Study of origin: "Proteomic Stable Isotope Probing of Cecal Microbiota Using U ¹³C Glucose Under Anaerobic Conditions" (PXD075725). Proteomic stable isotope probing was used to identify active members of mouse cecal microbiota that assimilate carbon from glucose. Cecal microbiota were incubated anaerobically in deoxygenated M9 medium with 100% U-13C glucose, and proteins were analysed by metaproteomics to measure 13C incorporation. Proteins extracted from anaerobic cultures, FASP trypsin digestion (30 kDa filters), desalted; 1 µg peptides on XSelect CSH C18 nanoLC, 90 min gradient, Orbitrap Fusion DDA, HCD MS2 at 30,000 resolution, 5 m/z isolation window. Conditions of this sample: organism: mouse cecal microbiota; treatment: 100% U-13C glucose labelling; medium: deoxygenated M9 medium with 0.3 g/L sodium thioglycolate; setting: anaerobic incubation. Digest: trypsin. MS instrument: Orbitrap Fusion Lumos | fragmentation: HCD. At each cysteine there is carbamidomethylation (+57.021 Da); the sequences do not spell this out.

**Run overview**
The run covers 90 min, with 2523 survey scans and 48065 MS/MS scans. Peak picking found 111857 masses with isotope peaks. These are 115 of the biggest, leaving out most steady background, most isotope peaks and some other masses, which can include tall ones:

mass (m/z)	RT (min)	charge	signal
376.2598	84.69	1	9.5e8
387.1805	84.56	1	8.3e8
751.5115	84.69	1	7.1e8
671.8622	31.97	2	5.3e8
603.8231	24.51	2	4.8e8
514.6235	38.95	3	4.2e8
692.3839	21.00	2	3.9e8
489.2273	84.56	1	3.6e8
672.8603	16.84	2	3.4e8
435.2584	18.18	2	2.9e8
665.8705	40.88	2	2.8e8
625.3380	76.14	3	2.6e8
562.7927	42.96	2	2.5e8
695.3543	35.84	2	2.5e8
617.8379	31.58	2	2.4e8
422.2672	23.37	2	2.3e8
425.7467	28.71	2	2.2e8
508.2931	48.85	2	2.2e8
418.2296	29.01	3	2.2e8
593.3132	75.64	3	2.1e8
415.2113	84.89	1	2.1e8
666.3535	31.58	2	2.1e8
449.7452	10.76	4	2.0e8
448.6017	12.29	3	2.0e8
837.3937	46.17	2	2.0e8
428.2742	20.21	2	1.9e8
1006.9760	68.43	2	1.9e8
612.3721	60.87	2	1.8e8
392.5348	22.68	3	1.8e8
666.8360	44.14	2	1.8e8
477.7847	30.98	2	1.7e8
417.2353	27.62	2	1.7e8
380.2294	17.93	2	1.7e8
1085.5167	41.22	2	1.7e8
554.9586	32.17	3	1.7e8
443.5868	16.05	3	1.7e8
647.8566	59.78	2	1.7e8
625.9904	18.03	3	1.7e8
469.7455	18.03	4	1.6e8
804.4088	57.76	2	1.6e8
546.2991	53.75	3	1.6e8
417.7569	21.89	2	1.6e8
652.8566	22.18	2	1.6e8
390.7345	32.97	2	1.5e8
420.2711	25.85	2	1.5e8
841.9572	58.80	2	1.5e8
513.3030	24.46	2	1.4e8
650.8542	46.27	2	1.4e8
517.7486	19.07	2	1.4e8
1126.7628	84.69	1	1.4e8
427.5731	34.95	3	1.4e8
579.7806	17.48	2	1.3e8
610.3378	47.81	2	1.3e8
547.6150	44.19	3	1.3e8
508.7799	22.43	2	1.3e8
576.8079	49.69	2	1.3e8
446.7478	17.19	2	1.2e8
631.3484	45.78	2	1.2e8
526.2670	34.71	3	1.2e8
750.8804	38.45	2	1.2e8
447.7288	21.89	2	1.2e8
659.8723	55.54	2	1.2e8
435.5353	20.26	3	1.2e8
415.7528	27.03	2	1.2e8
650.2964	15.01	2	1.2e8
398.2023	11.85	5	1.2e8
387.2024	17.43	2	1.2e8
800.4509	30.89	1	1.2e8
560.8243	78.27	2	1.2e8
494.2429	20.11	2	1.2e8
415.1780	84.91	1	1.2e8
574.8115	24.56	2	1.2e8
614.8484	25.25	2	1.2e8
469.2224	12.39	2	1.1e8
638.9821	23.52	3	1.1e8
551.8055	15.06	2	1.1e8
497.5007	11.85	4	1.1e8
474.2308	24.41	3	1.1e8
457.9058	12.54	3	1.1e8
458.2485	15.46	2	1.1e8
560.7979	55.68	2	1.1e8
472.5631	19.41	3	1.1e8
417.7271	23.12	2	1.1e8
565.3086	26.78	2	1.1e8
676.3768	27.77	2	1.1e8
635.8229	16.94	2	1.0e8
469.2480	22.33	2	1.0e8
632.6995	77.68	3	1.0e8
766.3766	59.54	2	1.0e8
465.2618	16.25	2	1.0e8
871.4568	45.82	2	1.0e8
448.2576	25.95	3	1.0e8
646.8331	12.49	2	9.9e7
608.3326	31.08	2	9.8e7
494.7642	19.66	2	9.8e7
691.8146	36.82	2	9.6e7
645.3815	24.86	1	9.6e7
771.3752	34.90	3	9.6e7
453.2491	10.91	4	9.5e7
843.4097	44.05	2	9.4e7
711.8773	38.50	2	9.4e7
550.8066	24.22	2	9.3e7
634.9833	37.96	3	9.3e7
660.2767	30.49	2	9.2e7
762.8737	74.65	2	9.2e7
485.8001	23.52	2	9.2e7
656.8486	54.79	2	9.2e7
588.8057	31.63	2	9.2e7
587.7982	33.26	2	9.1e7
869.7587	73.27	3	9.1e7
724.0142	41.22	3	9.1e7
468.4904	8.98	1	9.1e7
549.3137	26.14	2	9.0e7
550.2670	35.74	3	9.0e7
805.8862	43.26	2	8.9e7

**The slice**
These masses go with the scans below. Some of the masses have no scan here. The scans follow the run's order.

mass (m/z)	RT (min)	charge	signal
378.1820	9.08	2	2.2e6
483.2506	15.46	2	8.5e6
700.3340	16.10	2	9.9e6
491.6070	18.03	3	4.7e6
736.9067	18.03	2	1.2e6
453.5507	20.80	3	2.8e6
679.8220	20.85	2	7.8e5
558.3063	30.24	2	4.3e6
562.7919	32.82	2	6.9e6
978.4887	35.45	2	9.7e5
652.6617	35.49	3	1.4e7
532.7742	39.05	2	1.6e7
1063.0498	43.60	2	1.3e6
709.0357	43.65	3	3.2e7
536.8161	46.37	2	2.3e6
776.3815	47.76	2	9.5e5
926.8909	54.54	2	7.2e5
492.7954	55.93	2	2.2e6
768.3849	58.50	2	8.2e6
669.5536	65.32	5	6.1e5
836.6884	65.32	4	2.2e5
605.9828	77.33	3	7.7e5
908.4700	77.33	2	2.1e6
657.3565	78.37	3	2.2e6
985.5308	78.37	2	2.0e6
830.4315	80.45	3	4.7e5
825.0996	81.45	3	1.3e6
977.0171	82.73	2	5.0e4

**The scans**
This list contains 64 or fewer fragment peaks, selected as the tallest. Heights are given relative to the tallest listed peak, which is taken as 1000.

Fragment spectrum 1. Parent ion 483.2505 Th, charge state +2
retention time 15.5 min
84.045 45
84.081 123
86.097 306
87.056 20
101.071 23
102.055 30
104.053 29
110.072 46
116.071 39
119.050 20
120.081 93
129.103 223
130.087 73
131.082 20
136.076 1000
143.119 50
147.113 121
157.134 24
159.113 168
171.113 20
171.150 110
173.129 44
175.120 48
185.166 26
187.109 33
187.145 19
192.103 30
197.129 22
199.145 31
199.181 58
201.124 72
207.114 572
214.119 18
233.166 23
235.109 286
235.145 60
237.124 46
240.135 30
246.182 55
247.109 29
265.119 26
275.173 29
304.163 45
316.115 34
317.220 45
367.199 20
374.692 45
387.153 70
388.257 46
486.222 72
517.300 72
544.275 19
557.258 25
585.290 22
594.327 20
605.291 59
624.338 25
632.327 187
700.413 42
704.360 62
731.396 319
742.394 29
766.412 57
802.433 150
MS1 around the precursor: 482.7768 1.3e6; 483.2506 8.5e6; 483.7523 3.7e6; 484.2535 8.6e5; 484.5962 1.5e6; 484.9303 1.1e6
ID: YAVDEAAVK (confident)
Fragment ions:
136.076	Y immonium
207.114	a2+
731.396	y7+
235.109	b2+
129.103	y1-H2O+
632.327	y6+
802.433	y8+
84.081	K-NH3 immonium
147.113	y1+
130.087	y1-NH3+
517.300	y5+
387.153	int(DEAA)
246.182	y2+
143.119	int(AV-CO)
388.257	y4+
317.220	y3+
84.045	E-H2O immonium
316.115	int(DEA)
102.055	E immonium
171.113	int(AV)

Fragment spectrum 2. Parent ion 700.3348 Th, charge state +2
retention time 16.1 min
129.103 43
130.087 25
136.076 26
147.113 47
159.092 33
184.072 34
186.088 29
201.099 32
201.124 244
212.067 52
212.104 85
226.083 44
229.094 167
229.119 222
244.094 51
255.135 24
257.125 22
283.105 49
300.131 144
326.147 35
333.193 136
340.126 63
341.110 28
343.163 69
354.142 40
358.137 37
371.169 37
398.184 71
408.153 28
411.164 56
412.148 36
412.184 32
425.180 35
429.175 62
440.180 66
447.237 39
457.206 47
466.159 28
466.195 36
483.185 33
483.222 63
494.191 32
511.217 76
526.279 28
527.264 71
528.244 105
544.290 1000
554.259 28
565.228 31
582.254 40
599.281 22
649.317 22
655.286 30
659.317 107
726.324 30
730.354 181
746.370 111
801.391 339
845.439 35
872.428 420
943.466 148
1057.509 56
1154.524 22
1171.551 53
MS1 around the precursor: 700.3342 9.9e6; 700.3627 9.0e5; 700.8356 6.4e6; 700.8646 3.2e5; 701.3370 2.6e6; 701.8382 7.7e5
ID: VENNAAAADPNWK (confident)
Fragment ions:
544.290	y4+
872.428	y8+
801.391	y7+
201.124	a2+
229.119	b2+
730.354	y6+
229.094	int(NN)
943.466	y9+
300.131	int(NNA)
333.193	y2+
659.317	y5+
528.244	b5+
212.104	int(PN)
511.217	b5-NH3+
398.184	int(PNW)
527.264	y4-NH3+
343.163	b3+
440.180	b4-NH3+
340.126	int(ENN-H2O)
429.175	int(ENNA)
1057.509	y10+
1171.551	y11+
244.094	int(EN)
457.206	b4+
147.113	y1+
226.083	int(EN-H2O)
129.103	y1-H2O+
582.254	b6-NH3+
447.237	y3+
358.137	int(ENN)
371.169	int(NNAA)
159.092	W immonium
201.099	int(NN-CO)
186.088	int(NA)
526.279	y4-H2O+
130.087	y1-NH3+
257.125	int(NAA)
599.281	b6+
1154.524	y11-NH3+

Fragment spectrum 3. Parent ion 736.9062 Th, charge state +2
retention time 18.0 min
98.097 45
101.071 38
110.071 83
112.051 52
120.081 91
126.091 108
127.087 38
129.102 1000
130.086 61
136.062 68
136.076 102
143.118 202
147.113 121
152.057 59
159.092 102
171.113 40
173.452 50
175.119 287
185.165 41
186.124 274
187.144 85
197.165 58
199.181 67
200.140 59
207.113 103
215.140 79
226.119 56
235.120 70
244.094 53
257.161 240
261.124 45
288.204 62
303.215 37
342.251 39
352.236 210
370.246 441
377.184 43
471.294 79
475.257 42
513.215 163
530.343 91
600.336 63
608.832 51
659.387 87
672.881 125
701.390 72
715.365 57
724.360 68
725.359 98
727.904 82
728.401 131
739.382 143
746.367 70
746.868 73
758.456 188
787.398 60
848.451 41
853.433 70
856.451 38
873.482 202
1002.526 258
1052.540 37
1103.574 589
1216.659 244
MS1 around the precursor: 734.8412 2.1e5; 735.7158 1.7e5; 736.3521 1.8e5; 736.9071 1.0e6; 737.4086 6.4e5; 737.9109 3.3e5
ID: AGKLTEDVENKLR (confident)
Fragment ions:
1103.574	y9+
370.246	b4+
175.119	y1+
186.124	int(GK)
1002.526	y8+
1216.659	y10+
257.161	b3+
352.236	b4-H2O+
873.482	y7+
758.456	y6+
728.401	p-NH3++
672.881	y11++
530.343	y4+
659.387	y5+
187.144	int(LT-CO)
727.904	p-H2O++
471.294	b5+
215.140	int(LT)
701.390	y12++
600.336	b6+
288.204	y2+
715.365	b7+
244.094	int(EN)
608.832	y10++
342.251	a4+
101.071	a2+
856.451	y7-NH3+

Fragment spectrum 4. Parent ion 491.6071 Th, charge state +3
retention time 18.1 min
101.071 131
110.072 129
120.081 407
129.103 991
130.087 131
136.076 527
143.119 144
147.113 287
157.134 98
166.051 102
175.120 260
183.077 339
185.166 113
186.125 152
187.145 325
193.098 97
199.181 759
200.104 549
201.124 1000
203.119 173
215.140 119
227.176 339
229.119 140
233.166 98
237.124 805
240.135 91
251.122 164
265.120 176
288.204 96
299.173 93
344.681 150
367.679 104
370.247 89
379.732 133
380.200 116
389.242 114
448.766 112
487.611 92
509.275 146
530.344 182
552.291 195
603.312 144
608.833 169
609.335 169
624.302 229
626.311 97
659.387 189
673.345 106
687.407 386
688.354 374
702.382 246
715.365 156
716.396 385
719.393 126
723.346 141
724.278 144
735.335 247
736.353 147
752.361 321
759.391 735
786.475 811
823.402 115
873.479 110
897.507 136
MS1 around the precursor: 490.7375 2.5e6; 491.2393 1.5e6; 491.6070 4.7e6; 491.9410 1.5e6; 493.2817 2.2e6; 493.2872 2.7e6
The same neutral mass as scan 3, at another charge and at about the same time. The peaks in common include that scan's b4+, b7+, y1+, y2+, y4+, y5+, y7+ and y10++.
ID: AGKLTEDVENKLR (probable)
Fragment ions:
175.120	y1+
552.291	y9++
659.387	y5+
530.344	y4+
609.335	y10++ isotope
608.833	y10++
715.365	b7+
379.732	y6++
101.071	a2+
873.479	y7+
288.204	y2+
240.135	b3-NH3+
370.247	b4+

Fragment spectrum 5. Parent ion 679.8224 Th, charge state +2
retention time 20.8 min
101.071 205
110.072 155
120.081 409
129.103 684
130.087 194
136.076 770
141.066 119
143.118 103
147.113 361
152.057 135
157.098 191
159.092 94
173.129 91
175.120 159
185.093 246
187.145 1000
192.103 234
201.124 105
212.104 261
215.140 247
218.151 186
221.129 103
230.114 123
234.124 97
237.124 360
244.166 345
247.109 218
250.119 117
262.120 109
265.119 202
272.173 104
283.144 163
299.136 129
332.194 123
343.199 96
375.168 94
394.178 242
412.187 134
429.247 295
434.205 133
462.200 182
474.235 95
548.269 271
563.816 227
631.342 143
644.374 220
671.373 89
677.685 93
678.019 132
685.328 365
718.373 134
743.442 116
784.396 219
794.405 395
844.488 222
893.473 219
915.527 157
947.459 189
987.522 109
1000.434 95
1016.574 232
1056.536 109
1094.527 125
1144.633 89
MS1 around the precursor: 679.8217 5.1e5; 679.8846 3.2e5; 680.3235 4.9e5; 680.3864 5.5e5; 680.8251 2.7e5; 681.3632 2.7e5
ID: YTFYVHTDANK (confident)
Fragment ions:
136.076	Y immonium
129.103	y1-H2O+
120.081	F immonium
685.328	y6+
147.113	y1+
237.124	a2+
548.269	y5+
394.178	b3-H2O+
784.396	y7+
247.109	b2-H2O+
265.119	b2+
130.087	y1-NH3+
947.459	y8+
110.072	H immonium
412.187	b3+
1094.527	y9+
332.194	y3+
474.235	y8++

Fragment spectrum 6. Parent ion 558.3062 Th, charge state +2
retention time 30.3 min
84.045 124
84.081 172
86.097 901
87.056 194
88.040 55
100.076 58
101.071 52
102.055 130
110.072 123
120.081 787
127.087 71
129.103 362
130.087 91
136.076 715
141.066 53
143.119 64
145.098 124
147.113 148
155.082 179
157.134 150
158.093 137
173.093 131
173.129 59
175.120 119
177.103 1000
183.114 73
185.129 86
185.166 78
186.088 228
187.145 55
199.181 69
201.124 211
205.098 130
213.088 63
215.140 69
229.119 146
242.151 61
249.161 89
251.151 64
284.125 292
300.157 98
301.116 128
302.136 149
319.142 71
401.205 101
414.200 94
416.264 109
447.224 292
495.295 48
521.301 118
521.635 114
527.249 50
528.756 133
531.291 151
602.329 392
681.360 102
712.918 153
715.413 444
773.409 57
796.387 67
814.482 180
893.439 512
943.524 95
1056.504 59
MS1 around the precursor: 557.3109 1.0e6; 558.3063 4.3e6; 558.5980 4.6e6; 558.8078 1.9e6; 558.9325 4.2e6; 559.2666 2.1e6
ID: GLETIPTATGR (possible)
Fragment ions:
86.097	L/I immonium
715.413	y7+
602.329	y6+
158.093	y1-NH3+
102.055	E immonium
84.045	E-H2O immonium
175.120	y1+
401.205	b4+
300.157	b3+
143.119	a2+
Apparently also in the isolation window: GFNADLYPDGEKGYK [z=3] - y1+ 147.113, b2+ 205.098, b3+ 319.142, y4+ 495.295, y6+ 681.360, y7+ 796.387, y8+ 893.439, y9+ 1056.504

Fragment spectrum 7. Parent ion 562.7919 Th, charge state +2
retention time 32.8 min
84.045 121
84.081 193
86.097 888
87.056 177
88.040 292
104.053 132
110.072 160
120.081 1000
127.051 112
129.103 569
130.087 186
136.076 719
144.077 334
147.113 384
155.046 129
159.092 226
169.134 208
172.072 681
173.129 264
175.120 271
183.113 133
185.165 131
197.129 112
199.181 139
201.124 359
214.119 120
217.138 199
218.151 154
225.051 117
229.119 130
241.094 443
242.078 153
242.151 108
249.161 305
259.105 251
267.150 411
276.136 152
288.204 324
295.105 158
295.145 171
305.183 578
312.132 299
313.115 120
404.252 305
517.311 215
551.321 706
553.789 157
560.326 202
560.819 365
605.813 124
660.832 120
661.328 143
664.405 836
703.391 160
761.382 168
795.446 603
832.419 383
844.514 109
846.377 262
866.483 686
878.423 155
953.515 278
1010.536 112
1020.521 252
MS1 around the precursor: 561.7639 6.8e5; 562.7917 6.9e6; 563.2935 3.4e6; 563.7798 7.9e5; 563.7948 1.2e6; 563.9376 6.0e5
ID: NGSAMLFVSAK (confident)
Fragment ions:
120.081	F immonium
86.097	L/I immonium
664.405	y6+
551.321	y5+
866.483	y8+
172.072	b2+
795.446	y7+
305.183	y3+
129.103	y1-H2O+
241.094	b3-H2O+
147.113	y1+
201.124	y2-NH3+
144.077	a2+
404.252	y4+
312.132	b4-H2O+
953.515	y9+
259.105	b3+
84.081	K-NH3 immonium
130.087	y1-NH3+
87.056	a1+
553.789	p-H2O++
218.151	y2+
242.078	b3-NH3+
104.053	M immonium
155.046	b2-NH3+
313.115	b4-NH3+
1010.536	y10+

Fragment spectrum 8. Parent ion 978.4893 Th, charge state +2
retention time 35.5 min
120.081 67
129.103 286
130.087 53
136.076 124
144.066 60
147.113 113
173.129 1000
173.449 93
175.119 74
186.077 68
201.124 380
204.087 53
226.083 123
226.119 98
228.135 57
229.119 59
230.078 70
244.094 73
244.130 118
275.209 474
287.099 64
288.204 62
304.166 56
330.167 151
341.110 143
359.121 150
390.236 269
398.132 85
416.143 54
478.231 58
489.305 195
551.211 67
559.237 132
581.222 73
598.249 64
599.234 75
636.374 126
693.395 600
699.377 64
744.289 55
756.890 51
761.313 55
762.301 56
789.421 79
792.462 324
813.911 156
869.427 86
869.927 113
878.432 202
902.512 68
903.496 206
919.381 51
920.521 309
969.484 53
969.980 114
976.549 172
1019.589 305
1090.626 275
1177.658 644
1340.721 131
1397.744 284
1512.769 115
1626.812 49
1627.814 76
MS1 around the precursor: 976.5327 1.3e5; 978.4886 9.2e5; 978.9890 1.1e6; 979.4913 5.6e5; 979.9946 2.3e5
ID: TVENDGYSAVQVGFVDKK (confident)
Fragment ions:
173.129	a2+
1177.658	y11+
693.395	y6+
275.209	y2+
201.124	b2+
792.462	y7+
920.521	y8+
1019.589	y9+
129.103	y1-H2O+
1397.744	y13+
1090.626	y10+
390.236	y3+
903.496	y8-NH3+
878.432	y16++
489.305	y4+
813.911	y15++
330.167	b3+
359.121	int(END)
341.110	int(END-H2O)
559.237	b5+
1340.721	y12+
636.374	y5+
136.076	Y immonium
226.083	int(EN-H2O)
244.130	int(DK)
1512.769	y14+
969.980	p-NH3++
147.113	y1+
869.927	y16-NH3++
869.427	y16-H2O++
1627.814	y15+ isotope
599.234	b6-NH3+
244.094	int(EN)
230.078	int(ND)
902.512	y8-H2O+
120.081	F immonium
699.377	y13++
287.099	int(NDG)
598.249	b6-H2O+
229.119	int(VE)
228.135	int(VQ)
304.166	int(VGF)
762.301	b7-NH3+
761.313	b7-H2O+
416.143	int(ENDG)
969.484	p-H2O++
130.087	y1-NH3+
756.890	y14++
919.381	b9-H2O+
1626.812	y15+

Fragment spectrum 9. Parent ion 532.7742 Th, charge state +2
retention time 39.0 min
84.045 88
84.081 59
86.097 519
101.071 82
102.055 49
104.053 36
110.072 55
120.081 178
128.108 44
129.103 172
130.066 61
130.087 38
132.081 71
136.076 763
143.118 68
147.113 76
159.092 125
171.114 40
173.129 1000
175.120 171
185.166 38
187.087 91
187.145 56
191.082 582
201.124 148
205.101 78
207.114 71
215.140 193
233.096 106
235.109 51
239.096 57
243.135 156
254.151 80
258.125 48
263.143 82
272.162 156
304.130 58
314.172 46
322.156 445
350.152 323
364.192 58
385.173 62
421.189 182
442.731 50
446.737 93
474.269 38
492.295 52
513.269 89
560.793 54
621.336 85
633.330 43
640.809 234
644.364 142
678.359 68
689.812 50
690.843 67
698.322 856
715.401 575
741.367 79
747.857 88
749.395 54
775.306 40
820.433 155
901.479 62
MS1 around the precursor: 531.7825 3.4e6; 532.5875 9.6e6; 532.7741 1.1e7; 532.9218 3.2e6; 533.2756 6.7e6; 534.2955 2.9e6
ID: YWAIPGTEK (confident)
Fragment ions:
136.076	Y immonium
715.401	y7+
86.097	L/I immonium
322.156	a2+
350.152	b2+
421.189	b3+
129.103	y1-H2O+
644.364	y6+
159.092	W immonium
513.269	y5-H2O+
84.045	E-H2O immonium
147.113	y1+
385.173	int(PGTE)
901.479	y8+
84.081	K-NH3 immonium
442.731	y8-NH3++
102.055	E immonium
314.172	y6-NH3++
130.087	y1-NH3+
Apparently also in the isolation window: LEAAADFGLR [z=2] - y1+ 175.120, b2+ 243.135, y4+ 492.295, y6+ 678.359, y7+ 749.395, y8+ 820.433

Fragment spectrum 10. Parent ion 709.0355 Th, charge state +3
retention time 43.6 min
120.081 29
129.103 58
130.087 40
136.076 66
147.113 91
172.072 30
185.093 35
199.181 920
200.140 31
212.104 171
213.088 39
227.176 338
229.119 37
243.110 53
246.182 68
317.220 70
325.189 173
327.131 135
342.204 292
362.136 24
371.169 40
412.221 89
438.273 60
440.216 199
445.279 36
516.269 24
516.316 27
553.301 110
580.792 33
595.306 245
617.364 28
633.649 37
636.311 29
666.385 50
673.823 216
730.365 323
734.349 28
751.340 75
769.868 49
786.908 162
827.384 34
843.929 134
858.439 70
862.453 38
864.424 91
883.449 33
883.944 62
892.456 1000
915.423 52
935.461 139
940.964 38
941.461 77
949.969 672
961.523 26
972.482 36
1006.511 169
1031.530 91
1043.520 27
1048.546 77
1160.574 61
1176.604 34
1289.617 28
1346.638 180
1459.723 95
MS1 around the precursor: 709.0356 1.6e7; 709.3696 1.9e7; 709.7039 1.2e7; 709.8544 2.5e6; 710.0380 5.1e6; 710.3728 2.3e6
ID: ILDPNIIGEEHYNTAQAVK (confident)
Fragment ions:
892.456	y16++
199.181	a2+
949.969	y17++
227.176	b2+
730.365	y13++
342.204	b3+
595.306	y16+++
673.823	y12++
440.216	int(LDPN)
1346.638	y12+
325.189	int(PNI)
212.104	int(PN)
1006.511	y18++
786.908	y14++
327.131	int(DPN)
843.929	y15++
553.301	b5+
1459.723	y13+
147.113	y1+
1031.530	y9+
941.461	y17-NH3++
317.220	y3+
246.182	y2+
136.076	Y immonium
883.944	y16-NH3++
1160.574	y10+
438.273	int(PNII)
129.103	y1-H2O+
666.385	b6+
130.087	y1-NH3+
213.088	int(DP)
940.964	y17-H2O++
229.119	int(LD)
633.649	y17+++
445.279	y4+
185.093	int(DP-CO)
883.449	y16-H2O++
580.792	y10++
636.311	y11-H2O++
1289.617	y11+
617.364	y6+
516.316	y5+
516.269	y9++

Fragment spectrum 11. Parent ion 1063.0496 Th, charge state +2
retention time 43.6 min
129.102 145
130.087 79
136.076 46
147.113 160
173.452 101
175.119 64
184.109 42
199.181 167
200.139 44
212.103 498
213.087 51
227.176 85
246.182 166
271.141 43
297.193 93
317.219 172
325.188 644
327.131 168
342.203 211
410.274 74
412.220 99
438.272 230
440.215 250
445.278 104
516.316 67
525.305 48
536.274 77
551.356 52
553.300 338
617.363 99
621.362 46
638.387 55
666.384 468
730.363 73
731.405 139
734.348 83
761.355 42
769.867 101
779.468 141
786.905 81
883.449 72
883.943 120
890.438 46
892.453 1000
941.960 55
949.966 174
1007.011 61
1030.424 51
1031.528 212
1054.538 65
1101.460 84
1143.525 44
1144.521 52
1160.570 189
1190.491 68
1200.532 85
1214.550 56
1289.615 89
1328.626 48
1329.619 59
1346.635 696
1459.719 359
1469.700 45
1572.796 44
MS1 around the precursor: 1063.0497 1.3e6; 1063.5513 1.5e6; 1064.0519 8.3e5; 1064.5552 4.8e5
The same neutral mass as scan 10, in a different charge state and at about the same time. Shared peaks include that scan's y10+, y11+, y12+, y13+, y13++, y14++, y16++ and y17++.
ID: ILDPNIIGEEHYNTAQAVK (confident)
Fragment ions:
892.453	y16++
1346.635	y12+
325.188	int(PNI)
212.103	int(PN)
666.384	b6+
1459.719	y13+
553.300	b5+
440.215	int(LDPN)
438.272	int(PNII)
1031.528	y9+
342.203	b3+
1160.570	y10+
949.966	y17++
317.219	y3+
327.131	int(DPN)
199.181	a2+
246.182	y2+
147.113	y1+
129.102	y1-H2O+
779.468	b7+
731.405	y7+
883.943	y16-NH3++
445.278	y4+
617.363	y6+
1289.615	y11+
227.176	b2+
786.905	y14++
130.087	y1-NH3+
536.274	b5-NH3+
730.363	y13++
883.449	y16-H2O++
516.316	y5+
1054.538	p-NH3++
1329.619	y12-NH3+
638.387	a6+
213.087	int(DP)
1328.626	y12-H2O+
525.305	a5+
136.076	Y immonium
1572.796	y14+
271.141	int(AQA)
184.109	int(PN-CO)

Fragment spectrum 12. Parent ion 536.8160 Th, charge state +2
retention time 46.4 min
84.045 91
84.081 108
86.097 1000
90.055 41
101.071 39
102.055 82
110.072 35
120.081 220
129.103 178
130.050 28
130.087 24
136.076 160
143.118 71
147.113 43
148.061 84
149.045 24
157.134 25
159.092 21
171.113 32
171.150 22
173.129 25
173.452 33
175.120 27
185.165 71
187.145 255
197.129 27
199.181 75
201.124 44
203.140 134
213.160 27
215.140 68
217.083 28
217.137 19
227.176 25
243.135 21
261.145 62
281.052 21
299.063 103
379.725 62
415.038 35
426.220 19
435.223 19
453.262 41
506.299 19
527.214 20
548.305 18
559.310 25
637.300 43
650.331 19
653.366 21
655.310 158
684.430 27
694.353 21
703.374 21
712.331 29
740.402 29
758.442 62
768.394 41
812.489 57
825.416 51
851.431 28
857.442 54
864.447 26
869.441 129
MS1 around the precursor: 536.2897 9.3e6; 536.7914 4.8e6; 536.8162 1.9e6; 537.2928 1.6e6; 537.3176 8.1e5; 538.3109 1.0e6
ID: KLLESLQLE (unlikely)
Fragment ions:
86.097	L/I immonium
84.081	K-NH3 immonium
84.045	E-H2O immonium
148.061	y1+
102.055	E immonium
261.145	y2+
812.489	b7+
101.071	Q immonium
130.050	y1-H2O+
684.430	b6+
243.135	y2-H2O+

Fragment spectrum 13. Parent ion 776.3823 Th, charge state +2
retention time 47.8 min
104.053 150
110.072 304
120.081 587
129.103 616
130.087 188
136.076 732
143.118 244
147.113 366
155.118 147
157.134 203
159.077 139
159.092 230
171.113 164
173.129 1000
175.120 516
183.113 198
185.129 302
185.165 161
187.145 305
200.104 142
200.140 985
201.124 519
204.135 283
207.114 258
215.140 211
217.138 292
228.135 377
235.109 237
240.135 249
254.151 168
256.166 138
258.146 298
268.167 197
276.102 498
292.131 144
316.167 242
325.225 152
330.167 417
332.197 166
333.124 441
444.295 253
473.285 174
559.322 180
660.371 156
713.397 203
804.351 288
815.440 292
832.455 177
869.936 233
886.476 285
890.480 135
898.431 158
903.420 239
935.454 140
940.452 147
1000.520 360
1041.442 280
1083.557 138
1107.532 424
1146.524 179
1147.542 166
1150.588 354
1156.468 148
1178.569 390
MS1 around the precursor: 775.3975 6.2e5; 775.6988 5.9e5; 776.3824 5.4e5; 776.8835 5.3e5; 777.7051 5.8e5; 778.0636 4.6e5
ID: FSVAM(ox)NANDLANLR (confident)
Fragment ions:
120.081	F immonium
175.120	y1+
1000.520	y9+
815.440	y7+
886.476	y8+
207.114	a2+
316.167	b3-H2O+
235.109	b2+
473.285	y4+
104.053	M immonium
1083.557	y10-CH4SO+
Apparently also in the isolation window: VGTIAGCMVTDGVIR [z=2] - b3+ 258.146, y4+ 444.295, y5+ 559.322, y6+ 660.371, y8+ 890.480, y10+ 1107.532, y11+ 1178.569

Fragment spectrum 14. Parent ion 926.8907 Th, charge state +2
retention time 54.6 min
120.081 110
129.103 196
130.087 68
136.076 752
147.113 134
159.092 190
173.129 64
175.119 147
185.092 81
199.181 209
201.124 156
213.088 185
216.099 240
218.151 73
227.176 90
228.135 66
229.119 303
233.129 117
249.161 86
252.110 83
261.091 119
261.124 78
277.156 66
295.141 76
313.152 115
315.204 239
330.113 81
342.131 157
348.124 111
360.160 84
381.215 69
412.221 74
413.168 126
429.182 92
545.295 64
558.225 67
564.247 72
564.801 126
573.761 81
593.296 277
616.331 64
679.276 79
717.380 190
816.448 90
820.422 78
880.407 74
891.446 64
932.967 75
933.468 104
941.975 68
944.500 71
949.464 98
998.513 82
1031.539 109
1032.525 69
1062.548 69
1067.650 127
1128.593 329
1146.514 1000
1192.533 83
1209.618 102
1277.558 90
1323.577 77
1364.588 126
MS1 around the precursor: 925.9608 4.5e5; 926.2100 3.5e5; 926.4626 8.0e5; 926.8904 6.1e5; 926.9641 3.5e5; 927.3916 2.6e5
ID: VEMESMPQELDEMER (confident)
Fragment ions:
1146.514	y9+
229.119	b2+
201.124	a2+
175.119	y1+
1364.588	y11+
348.124	int(MES)
1277.558	y10+
360.160	b3+
573.761	y9++
330.113	int(MES-H2O)
679.276	y5+
564.247	y4+
558.225	b5-H2O+

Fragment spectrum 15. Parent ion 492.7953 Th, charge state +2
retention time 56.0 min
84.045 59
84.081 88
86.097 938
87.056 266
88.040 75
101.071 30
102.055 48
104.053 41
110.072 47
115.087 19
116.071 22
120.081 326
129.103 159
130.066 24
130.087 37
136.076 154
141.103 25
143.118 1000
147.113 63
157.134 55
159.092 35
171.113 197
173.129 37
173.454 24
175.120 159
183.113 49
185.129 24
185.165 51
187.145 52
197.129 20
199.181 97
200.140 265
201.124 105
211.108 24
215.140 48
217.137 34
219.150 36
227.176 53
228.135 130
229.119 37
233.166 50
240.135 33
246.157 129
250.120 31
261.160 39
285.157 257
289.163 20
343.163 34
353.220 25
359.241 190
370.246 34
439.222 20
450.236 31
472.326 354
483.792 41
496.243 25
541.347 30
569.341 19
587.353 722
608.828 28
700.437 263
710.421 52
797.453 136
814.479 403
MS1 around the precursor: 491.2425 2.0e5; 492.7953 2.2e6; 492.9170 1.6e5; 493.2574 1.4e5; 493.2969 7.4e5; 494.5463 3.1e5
ID: GLNLDILAR (confident)
Fragment ions:
143.118	a2+
86.097	L/I immonium
587.353	y5+
814.479	y7+
472.326	y4+
87.056	N immonium
200.140	int(LN-CO)
700.437	y6+
285.157	b3+
171.113	b2+
359.241	y3+
175.120	y1+
797.453	y7-NH3+
228.135	int(LN)
246.157	y2+
201.124	int(LD-CO)
199.181	int(IL-CO)
88.040	D immonium
157.134	int(LA-CO)
227.176	int(IL)
483.792	p-H2O++
229.119	int(LD)
343.163	int(NLD)
496.243	b5-NH3+
185.129	int(LA)
569.341	y5-H2O+

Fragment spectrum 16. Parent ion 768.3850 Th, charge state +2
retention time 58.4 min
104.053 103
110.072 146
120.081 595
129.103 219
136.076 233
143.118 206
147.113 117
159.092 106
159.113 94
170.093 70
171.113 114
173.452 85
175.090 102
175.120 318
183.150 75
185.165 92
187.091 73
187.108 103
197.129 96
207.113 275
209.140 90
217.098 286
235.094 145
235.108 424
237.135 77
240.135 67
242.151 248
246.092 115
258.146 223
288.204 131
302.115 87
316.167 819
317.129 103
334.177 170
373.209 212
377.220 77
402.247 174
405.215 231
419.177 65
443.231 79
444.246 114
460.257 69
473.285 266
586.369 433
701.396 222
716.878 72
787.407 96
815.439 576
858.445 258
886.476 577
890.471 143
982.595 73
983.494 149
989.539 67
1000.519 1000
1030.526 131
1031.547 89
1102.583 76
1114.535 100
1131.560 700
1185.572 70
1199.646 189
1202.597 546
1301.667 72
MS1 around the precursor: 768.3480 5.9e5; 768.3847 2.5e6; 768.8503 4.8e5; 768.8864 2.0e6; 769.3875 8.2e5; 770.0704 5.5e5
Against scan 13, the neutral mass is about 15.99 Da lighter. The peaks in common include that scan's b2+, y1+, y4+, y7+, y8+ and y9+.
ID: FSVAMNANDLANLR (confident)
Fragment ions:
1000.519	y9+
316.167	b3-H2O+
1131.560	y10+
120.081	F immonium
886.476	y8+
815.439	y7+
1202.597	y11+
586.369	y5+
235.108	b2+
175.120	y1+
217.098	b2-H2O+
207.113	a2+
473.285	y4+
405.215	b4+
258.146	int(SVA)
701.396	y6+
143.118	int(VA-CO)
402.247	y3+
334.177	b3+
983.494	y9-NH3+
288.204	y2+
246.092	int(MN)
171.113	int(VA)
187.108	int(SV)
104.053	M immonium
317.129	int(AMN)
1114.535	y10-NH3+
159.113	int(SV-CO)
377.220	a4+
1301.667	y12+
1185.572	y11-NH3+
240.135	int(SVA-H2O)

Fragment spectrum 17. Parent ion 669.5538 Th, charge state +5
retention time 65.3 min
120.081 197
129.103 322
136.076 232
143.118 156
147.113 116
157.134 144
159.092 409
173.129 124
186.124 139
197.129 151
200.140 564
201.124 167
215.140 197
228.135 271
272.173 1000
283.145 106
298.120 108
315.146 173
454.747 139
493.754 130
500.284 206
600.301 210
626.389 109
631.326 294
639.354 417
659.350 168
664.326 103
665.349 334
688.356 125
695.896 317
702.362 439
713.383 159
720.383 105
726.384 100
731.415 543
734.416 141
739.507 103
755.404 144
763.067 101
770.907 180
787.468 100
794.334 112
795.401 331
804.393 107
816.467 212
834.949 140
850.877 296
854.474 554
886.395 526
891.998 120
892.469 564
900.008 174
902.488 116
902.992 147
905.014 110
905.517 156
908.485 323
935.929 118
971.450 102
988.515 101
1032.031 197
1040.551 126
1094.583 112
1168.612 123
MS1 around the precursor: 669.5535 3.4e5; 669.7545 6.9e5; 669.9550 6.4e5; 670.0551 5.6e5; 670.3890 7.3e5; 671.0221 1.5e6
ID: TARPDLTVWQISGDGDGLAIGGNHFIHALRR (probable)
Fragment ions:
854.474	b8+
731.415	y13++
639.354	y11++
159.092	W immonium
695.896	y12++
228.135	int(IGG)
816.467	y15++
500.284	int(LTVW)
1032.031	y20++
120.081	F immonium
659.350	y19+++
713.383	b13++
902.992	y17++ isotope
755.404	b7+
1040.551	b9+
688.356	y20+++
1168.612	b10+
902.488	y17++
988.515	y19++

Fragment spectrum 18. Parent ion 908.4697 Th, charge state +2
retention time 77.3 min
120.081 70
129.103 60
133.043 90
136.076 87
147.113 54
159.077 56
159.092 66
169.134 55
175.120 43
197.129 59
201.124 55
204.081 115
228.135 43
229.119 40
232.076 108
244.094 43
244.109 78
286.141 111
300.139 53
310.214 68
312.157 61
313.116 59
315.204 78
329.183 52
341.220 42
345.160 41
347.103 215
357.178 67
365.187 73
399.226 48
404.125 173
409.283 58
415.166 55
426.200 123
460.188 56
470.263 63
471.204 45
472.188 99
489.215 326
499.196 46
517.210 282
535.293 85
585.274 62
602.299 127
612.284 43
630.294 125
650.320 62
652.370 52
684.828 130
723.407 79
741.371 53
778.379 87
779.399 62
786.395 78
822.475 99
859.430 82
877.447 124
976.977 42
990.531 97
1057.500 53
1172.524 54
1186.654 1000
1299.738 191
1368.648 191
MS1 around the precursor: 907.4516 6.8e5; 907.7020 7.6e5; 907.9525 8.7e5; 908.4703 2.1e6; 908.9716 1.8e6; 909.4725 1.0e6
ID: CADGLLPVIVQDAVSMK (confident)
Fragment ions:
1186.654	y11+
489.215	a5+
517.210	b5+
347.103	b3+
1299.738	y12+
404.125	b4+
602.299	a6+
630.294	b6+
877.447	y8+
204.081	a2+
286.141	int(DGL)
232.076	b2+
990.531	y9+
133.043	a1+
778.379	y7+
535.293	y5+
859.430	y8-H2O+
365.187	y3+
310.214	int(LPV)
357.178	int(ADGL)
650.320	y6+
129.103	y1-H2O+
197.129	int(PV)
409.283	int(PVIV)
169.134	int(PV-CO)
147.113	y1+
652.370	int(PVIVQD)
399.226	int(DGLL)
499.196	b5-H2O+
228.135	int(VQ)
612.284	b6-H2O+
244.094	int(QD)
341.220	int(IVQ)

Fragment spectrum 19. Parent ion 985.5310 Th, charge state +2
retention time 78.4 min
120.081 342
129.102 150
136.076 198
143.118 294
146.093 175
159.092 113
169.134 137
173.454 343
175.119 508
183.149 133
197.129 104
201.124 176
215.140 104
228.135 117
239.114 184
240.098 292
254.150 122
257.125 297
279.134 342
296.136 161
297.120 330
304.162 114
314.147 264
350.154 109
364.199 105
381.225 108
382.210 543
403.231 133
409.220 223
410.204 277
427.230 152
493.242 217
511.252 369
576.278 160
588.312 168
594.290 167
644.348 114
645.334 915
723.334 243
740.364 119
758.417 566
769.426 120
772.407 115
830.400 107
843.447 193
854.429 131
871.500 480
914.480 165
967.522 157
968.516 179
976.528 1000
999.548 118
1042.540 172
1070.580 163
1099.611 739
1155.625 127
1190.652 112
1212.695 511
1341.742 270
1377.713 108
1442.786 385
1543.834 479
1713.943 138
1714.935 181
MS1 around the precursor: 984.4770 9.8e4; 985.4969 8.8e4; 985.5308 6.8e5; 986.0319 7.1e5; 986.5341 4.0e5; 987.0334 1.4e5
ID: QQGITTELLDILGGQVER (confident)
Fragment ions:
976.528	p-H2O++
645.334	y6+
1099.611	y10+
758.417	y7+
1212.695	y11+
175.119	y1+
871.500	y8+
1543.834	y14+
1442.786	y13+
511.252	b5-NH3+
297.120	b3-NH3+
257.125	b2+
240.098	b2-NH3+
410.204	b4-NH3+
1341.742	y12+
314.147	b3+
409.220	b4-H2O+
239.114	b2-H2O+
1714.935	y16+ isotope
968.516	y9-H2O+
588.312	y5+
296.136	b3-H2O+
427.230	b4+
1713.943	y16+
403.231	y3+
854.429	b8-NH3+
740.364	b7-H2O+
228.135	int(QV)
304.162	y2+
197.129	int(IT-H2O)
215.140	int(IT)

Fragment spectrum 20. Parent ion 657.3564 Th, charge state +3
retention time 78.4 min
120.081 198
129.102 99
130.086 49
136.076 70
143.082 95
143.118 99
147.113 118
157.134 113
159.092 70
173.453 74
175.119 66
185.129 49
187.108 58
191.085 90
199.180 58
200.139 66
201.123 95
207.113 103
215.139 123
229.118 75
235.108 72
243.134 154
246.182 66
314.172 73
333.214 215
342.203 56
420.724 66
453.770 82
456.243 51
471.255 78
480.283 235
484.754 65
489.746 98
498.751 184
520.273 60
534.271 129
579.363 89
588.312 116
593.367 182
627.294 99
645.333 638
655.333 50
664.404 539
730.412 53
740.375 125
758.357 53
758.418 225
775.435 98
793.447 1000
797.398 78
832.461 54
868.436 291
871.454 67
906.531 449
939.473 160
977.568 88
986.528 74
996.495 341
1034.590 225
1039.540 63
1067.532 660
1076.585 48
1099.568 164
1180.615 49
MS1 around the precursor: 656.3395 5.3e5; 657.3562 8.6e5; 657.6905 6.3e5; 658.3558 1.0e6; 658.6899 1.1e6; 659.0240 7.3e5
Same neutral mass as scan 19, in a different charge state and at about the same time. The peaks in common include that scan's y1+, y5+, y6+ and y7+.
ID: QQGITTELLDILGGQVER (probable)
Fragment ions:
645.333	y6+
758.418	y7+
1099.568	b10+
588.312	y5+
986.528	y9+
871.454	b8+
175.119	y1+

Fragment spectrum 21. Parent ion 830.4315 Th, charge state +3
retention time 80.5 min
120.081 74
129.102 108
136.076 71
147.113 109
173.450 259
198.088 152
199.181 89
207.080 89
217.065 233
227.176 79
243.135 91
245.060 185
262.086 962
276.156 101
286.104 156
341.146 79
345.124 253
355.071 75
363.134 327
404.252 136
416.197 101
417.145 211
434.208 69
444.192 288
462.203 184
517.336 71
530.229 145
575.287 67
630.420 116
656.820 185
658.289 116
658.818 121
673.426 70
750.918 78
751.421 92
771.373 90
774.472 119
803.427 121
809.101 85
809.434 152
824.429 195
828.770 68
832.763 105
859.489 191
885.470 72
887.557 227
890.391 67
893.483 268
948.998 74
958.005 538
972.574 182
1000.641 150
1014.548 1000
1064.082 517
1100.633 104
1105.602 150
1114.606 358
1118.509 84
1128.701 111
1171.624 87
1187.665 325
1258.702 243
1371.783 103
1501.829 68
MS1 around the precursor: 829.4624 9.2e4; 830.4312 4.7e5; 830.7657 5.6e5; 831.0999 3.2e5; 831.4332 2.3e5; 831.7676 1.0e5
ID: M(ox)NTVLEEGVELASQINDLLKEK (confident)
Fragment ions:
1014.548	y18++
262.086	b2+
958.005	y17++
1064.082	y19++
1114.606	y20++
363.134	b3+
1187.665	y10+
444.192	b4-H2O+
893.483	y16++
345.124	b3-H2O+
1258.702	y11+
824.429	p-H2O+++
859.489	y7+
245.060	b2-NH3+
462.203	b4+
972.574	y8+
809.434	p-CH4SO+++ isotope
198.088	b2-CH4SO+
1105.602	y20-H2O++
404.252	y3+
630.420	y5+
147.113	y1+
129.102	y1-H2O+
1100.633	y9+
1371.783	y12+
276.156	y2+
751.421	y13++ isotope
243.135	int(LE)
199.181	int(LL-CO)
1171.624	y21++
809.101	p-CH4SO+++
1118.509	b10+
227.176	int(LL)
750.918	y13++
948.998	y17-H2O++
517.336	y4+
434.208	a4+
575.287	b5+
890.391	b8+

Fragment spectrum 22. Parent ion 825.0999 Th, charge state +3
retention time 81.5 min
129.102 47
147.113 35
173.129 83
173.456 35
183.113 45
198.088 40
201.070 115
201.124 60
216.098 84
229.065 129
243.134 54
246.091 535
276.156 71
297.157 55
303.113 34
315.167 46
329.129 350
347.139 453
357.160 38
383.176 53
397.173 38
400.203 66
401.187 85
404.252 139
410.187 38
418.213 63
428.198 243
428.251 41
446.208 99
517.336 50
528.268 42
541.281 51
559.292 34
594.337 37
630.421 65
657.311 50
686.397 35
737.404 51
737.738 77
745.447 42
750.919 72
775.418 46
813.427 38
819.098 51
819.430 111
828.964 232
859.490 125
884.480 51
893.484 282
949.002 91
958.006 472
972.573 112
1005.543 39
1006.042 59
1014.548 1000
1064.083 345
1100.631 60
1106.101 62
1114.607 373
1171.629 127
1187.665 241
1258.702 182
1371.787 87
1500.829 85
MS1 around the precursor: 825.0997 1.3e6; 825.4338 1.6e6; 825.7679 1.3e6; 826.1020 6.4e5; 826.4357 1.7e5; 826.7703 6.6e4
Against scan 21, this peptide measures about 15.99 Da lighter. The peaks in common include that scan's y12+, y13++, y16++, y17++, y18++, y19++, y20++ and y21++. Shifted by that mass: that scan's b2+ to 246.091, b3+ to 347.139, b4+ to 446.208, b5+ to 559.292.
ID: MNTVLEEGVELASQINDLLKEK (confident)
Fragment ions:
1014.548	y18++
246.091	b2+
958.006	y17++
347.139	b3+
1114.607	y20++
329.129	b3-H2O+
1064.083	y19++
893.484	y16++
428.198	b4-H2O+
1187.665	y10+
828.964	y15++
1258.702	y11+
404.252	y3+
229.065	b2-NH3+
1171.629	y21++
859.490	y7+
972.573	y8+
819.430	p-NH3+++
446.208	b4+
949.002	y17-H2O++
1371.787	y12+
1500.829	y13+
216.098	int(NT)
173.129	int(TV-CO)
750.919	y13++
276.156	y2+
630.421	y5+
418.213	a4+
1106.101	y20-NH3++
1100.631	y9+
201.124	int(TV)
1006.042	y18-NH3++
297.157	int(NTV-H2O)
243.134	int(LE)
884.480	y16-H2O++
819.098	p-H2O+++
541.281	b5-H2O+
517.336	y4+
129.102	y1-H2O+
315.167	int(NTV)
183.113	int(TV-H2O)
745.447	y6+
428.251	int(NTVL)
198.088	int(NT-H2O)
1005.543	y18-H2O++
594.337	y10++
686.397	y12++
147.113	y1+
559.292	b5+

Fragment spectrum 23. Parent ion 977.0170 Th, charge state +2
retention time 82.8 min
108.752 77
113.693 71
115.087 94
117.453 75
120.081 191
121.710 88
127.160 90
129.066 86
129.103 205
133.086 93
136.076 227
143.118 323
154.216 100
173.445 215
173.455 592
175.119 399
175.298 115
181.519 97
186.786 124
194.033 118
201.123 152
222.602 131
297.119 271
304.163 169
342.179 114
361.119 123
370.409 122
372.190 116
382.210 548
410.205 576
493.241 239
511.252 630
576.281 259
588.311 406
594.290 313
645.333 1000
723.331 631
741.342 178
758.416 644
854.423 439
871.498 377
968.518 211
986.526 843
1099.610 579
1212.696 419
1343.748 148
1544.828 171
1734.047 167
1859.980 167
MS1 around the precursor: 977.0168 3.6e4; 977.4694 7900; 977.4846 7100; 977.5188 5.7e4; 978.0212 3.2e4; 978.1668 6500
Against scan 20, this peptide measures about 17.03 Da lighter. Shared peaks include that scan's y1+, y5+, y6+, y7+ and y9+. Shifted by that mass: scan 20's b8+ to 854.423.
ID: (pyro)-QQGITTELLDILGGQVER (confident)
Fragment ions:
645.333	y6+
986.526	y9+
758.416	y7+
723.331	b7-H2O+
511.252	b5+
1099.610	y10+
410.205	b4+
382.210	a4+
854.423	b8+
1212.696	y11+
588.311	y5+
175.119	y1+
871.498	y8+
594.290	b6-H2O+
297.119	b3+
493.241	b5-H2O+
741.342	b7+
304.163	y2+
342.179	int(GGQV)

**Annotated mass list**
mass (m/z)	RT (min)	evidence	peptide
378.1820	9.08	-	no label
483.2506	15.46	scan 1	YAVDEAAVK
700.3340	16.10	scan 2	VENNAAAADPNWK
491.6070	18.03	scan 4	AGKLTEDVENKLR
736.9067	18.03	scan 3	AGKLTEDVENKLR
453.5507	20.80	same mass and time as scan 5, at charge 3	YTFYVHTDANK
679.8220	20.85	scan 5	YTFYVHTDANK
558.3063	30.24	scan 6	GLETIPTATGR (uncertain)
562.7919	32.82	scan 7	NGSAMLFVSAK
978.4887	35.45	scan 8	TVENDGYSAVQVGFVDKK
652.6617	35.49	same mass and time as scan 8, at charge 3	TVENDGYSAVQVGFVDKK
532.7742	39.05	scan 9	YWAIPGTEK
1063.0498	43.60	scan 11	ILDPNIIGEEHYNTAQAVK
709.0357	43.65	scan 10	ILDPNIIGEEHYNTAQAVK
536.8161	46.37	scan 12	KLLESLQLE (only a guess)
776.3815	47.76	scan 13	FSVAM(ox)NANDLANLR
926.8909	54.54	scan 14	VEMESMPQELDEMER
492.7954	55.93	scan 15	GLNLDILAR
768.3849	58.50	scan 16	FSVAMNANDLANLR
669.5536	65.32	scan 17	TARPDLTVWQISGDGDGLAIGGNHFIHALRR
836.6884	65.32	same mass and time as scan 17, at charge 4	TARPDLTVWQISGDGDGLAIGGNHFIHALRR
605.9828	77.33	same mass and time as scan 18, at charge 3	CADGLLPVIVQDAVSMK
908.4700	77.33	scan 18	CADGLLPVIVQDAVSMK
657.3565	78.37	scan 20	QQGITTELLDILGGQVER
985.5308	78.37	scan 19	QQGITTELLDILGGQVER
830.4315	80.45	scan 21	M(ox)NTVLEEGVELASQINDLLKEK
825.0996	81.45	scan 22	MNTVLEEGVELASQINDLLKEK
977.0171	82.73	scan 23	(pyro)-QQGITTELLDILGGQVER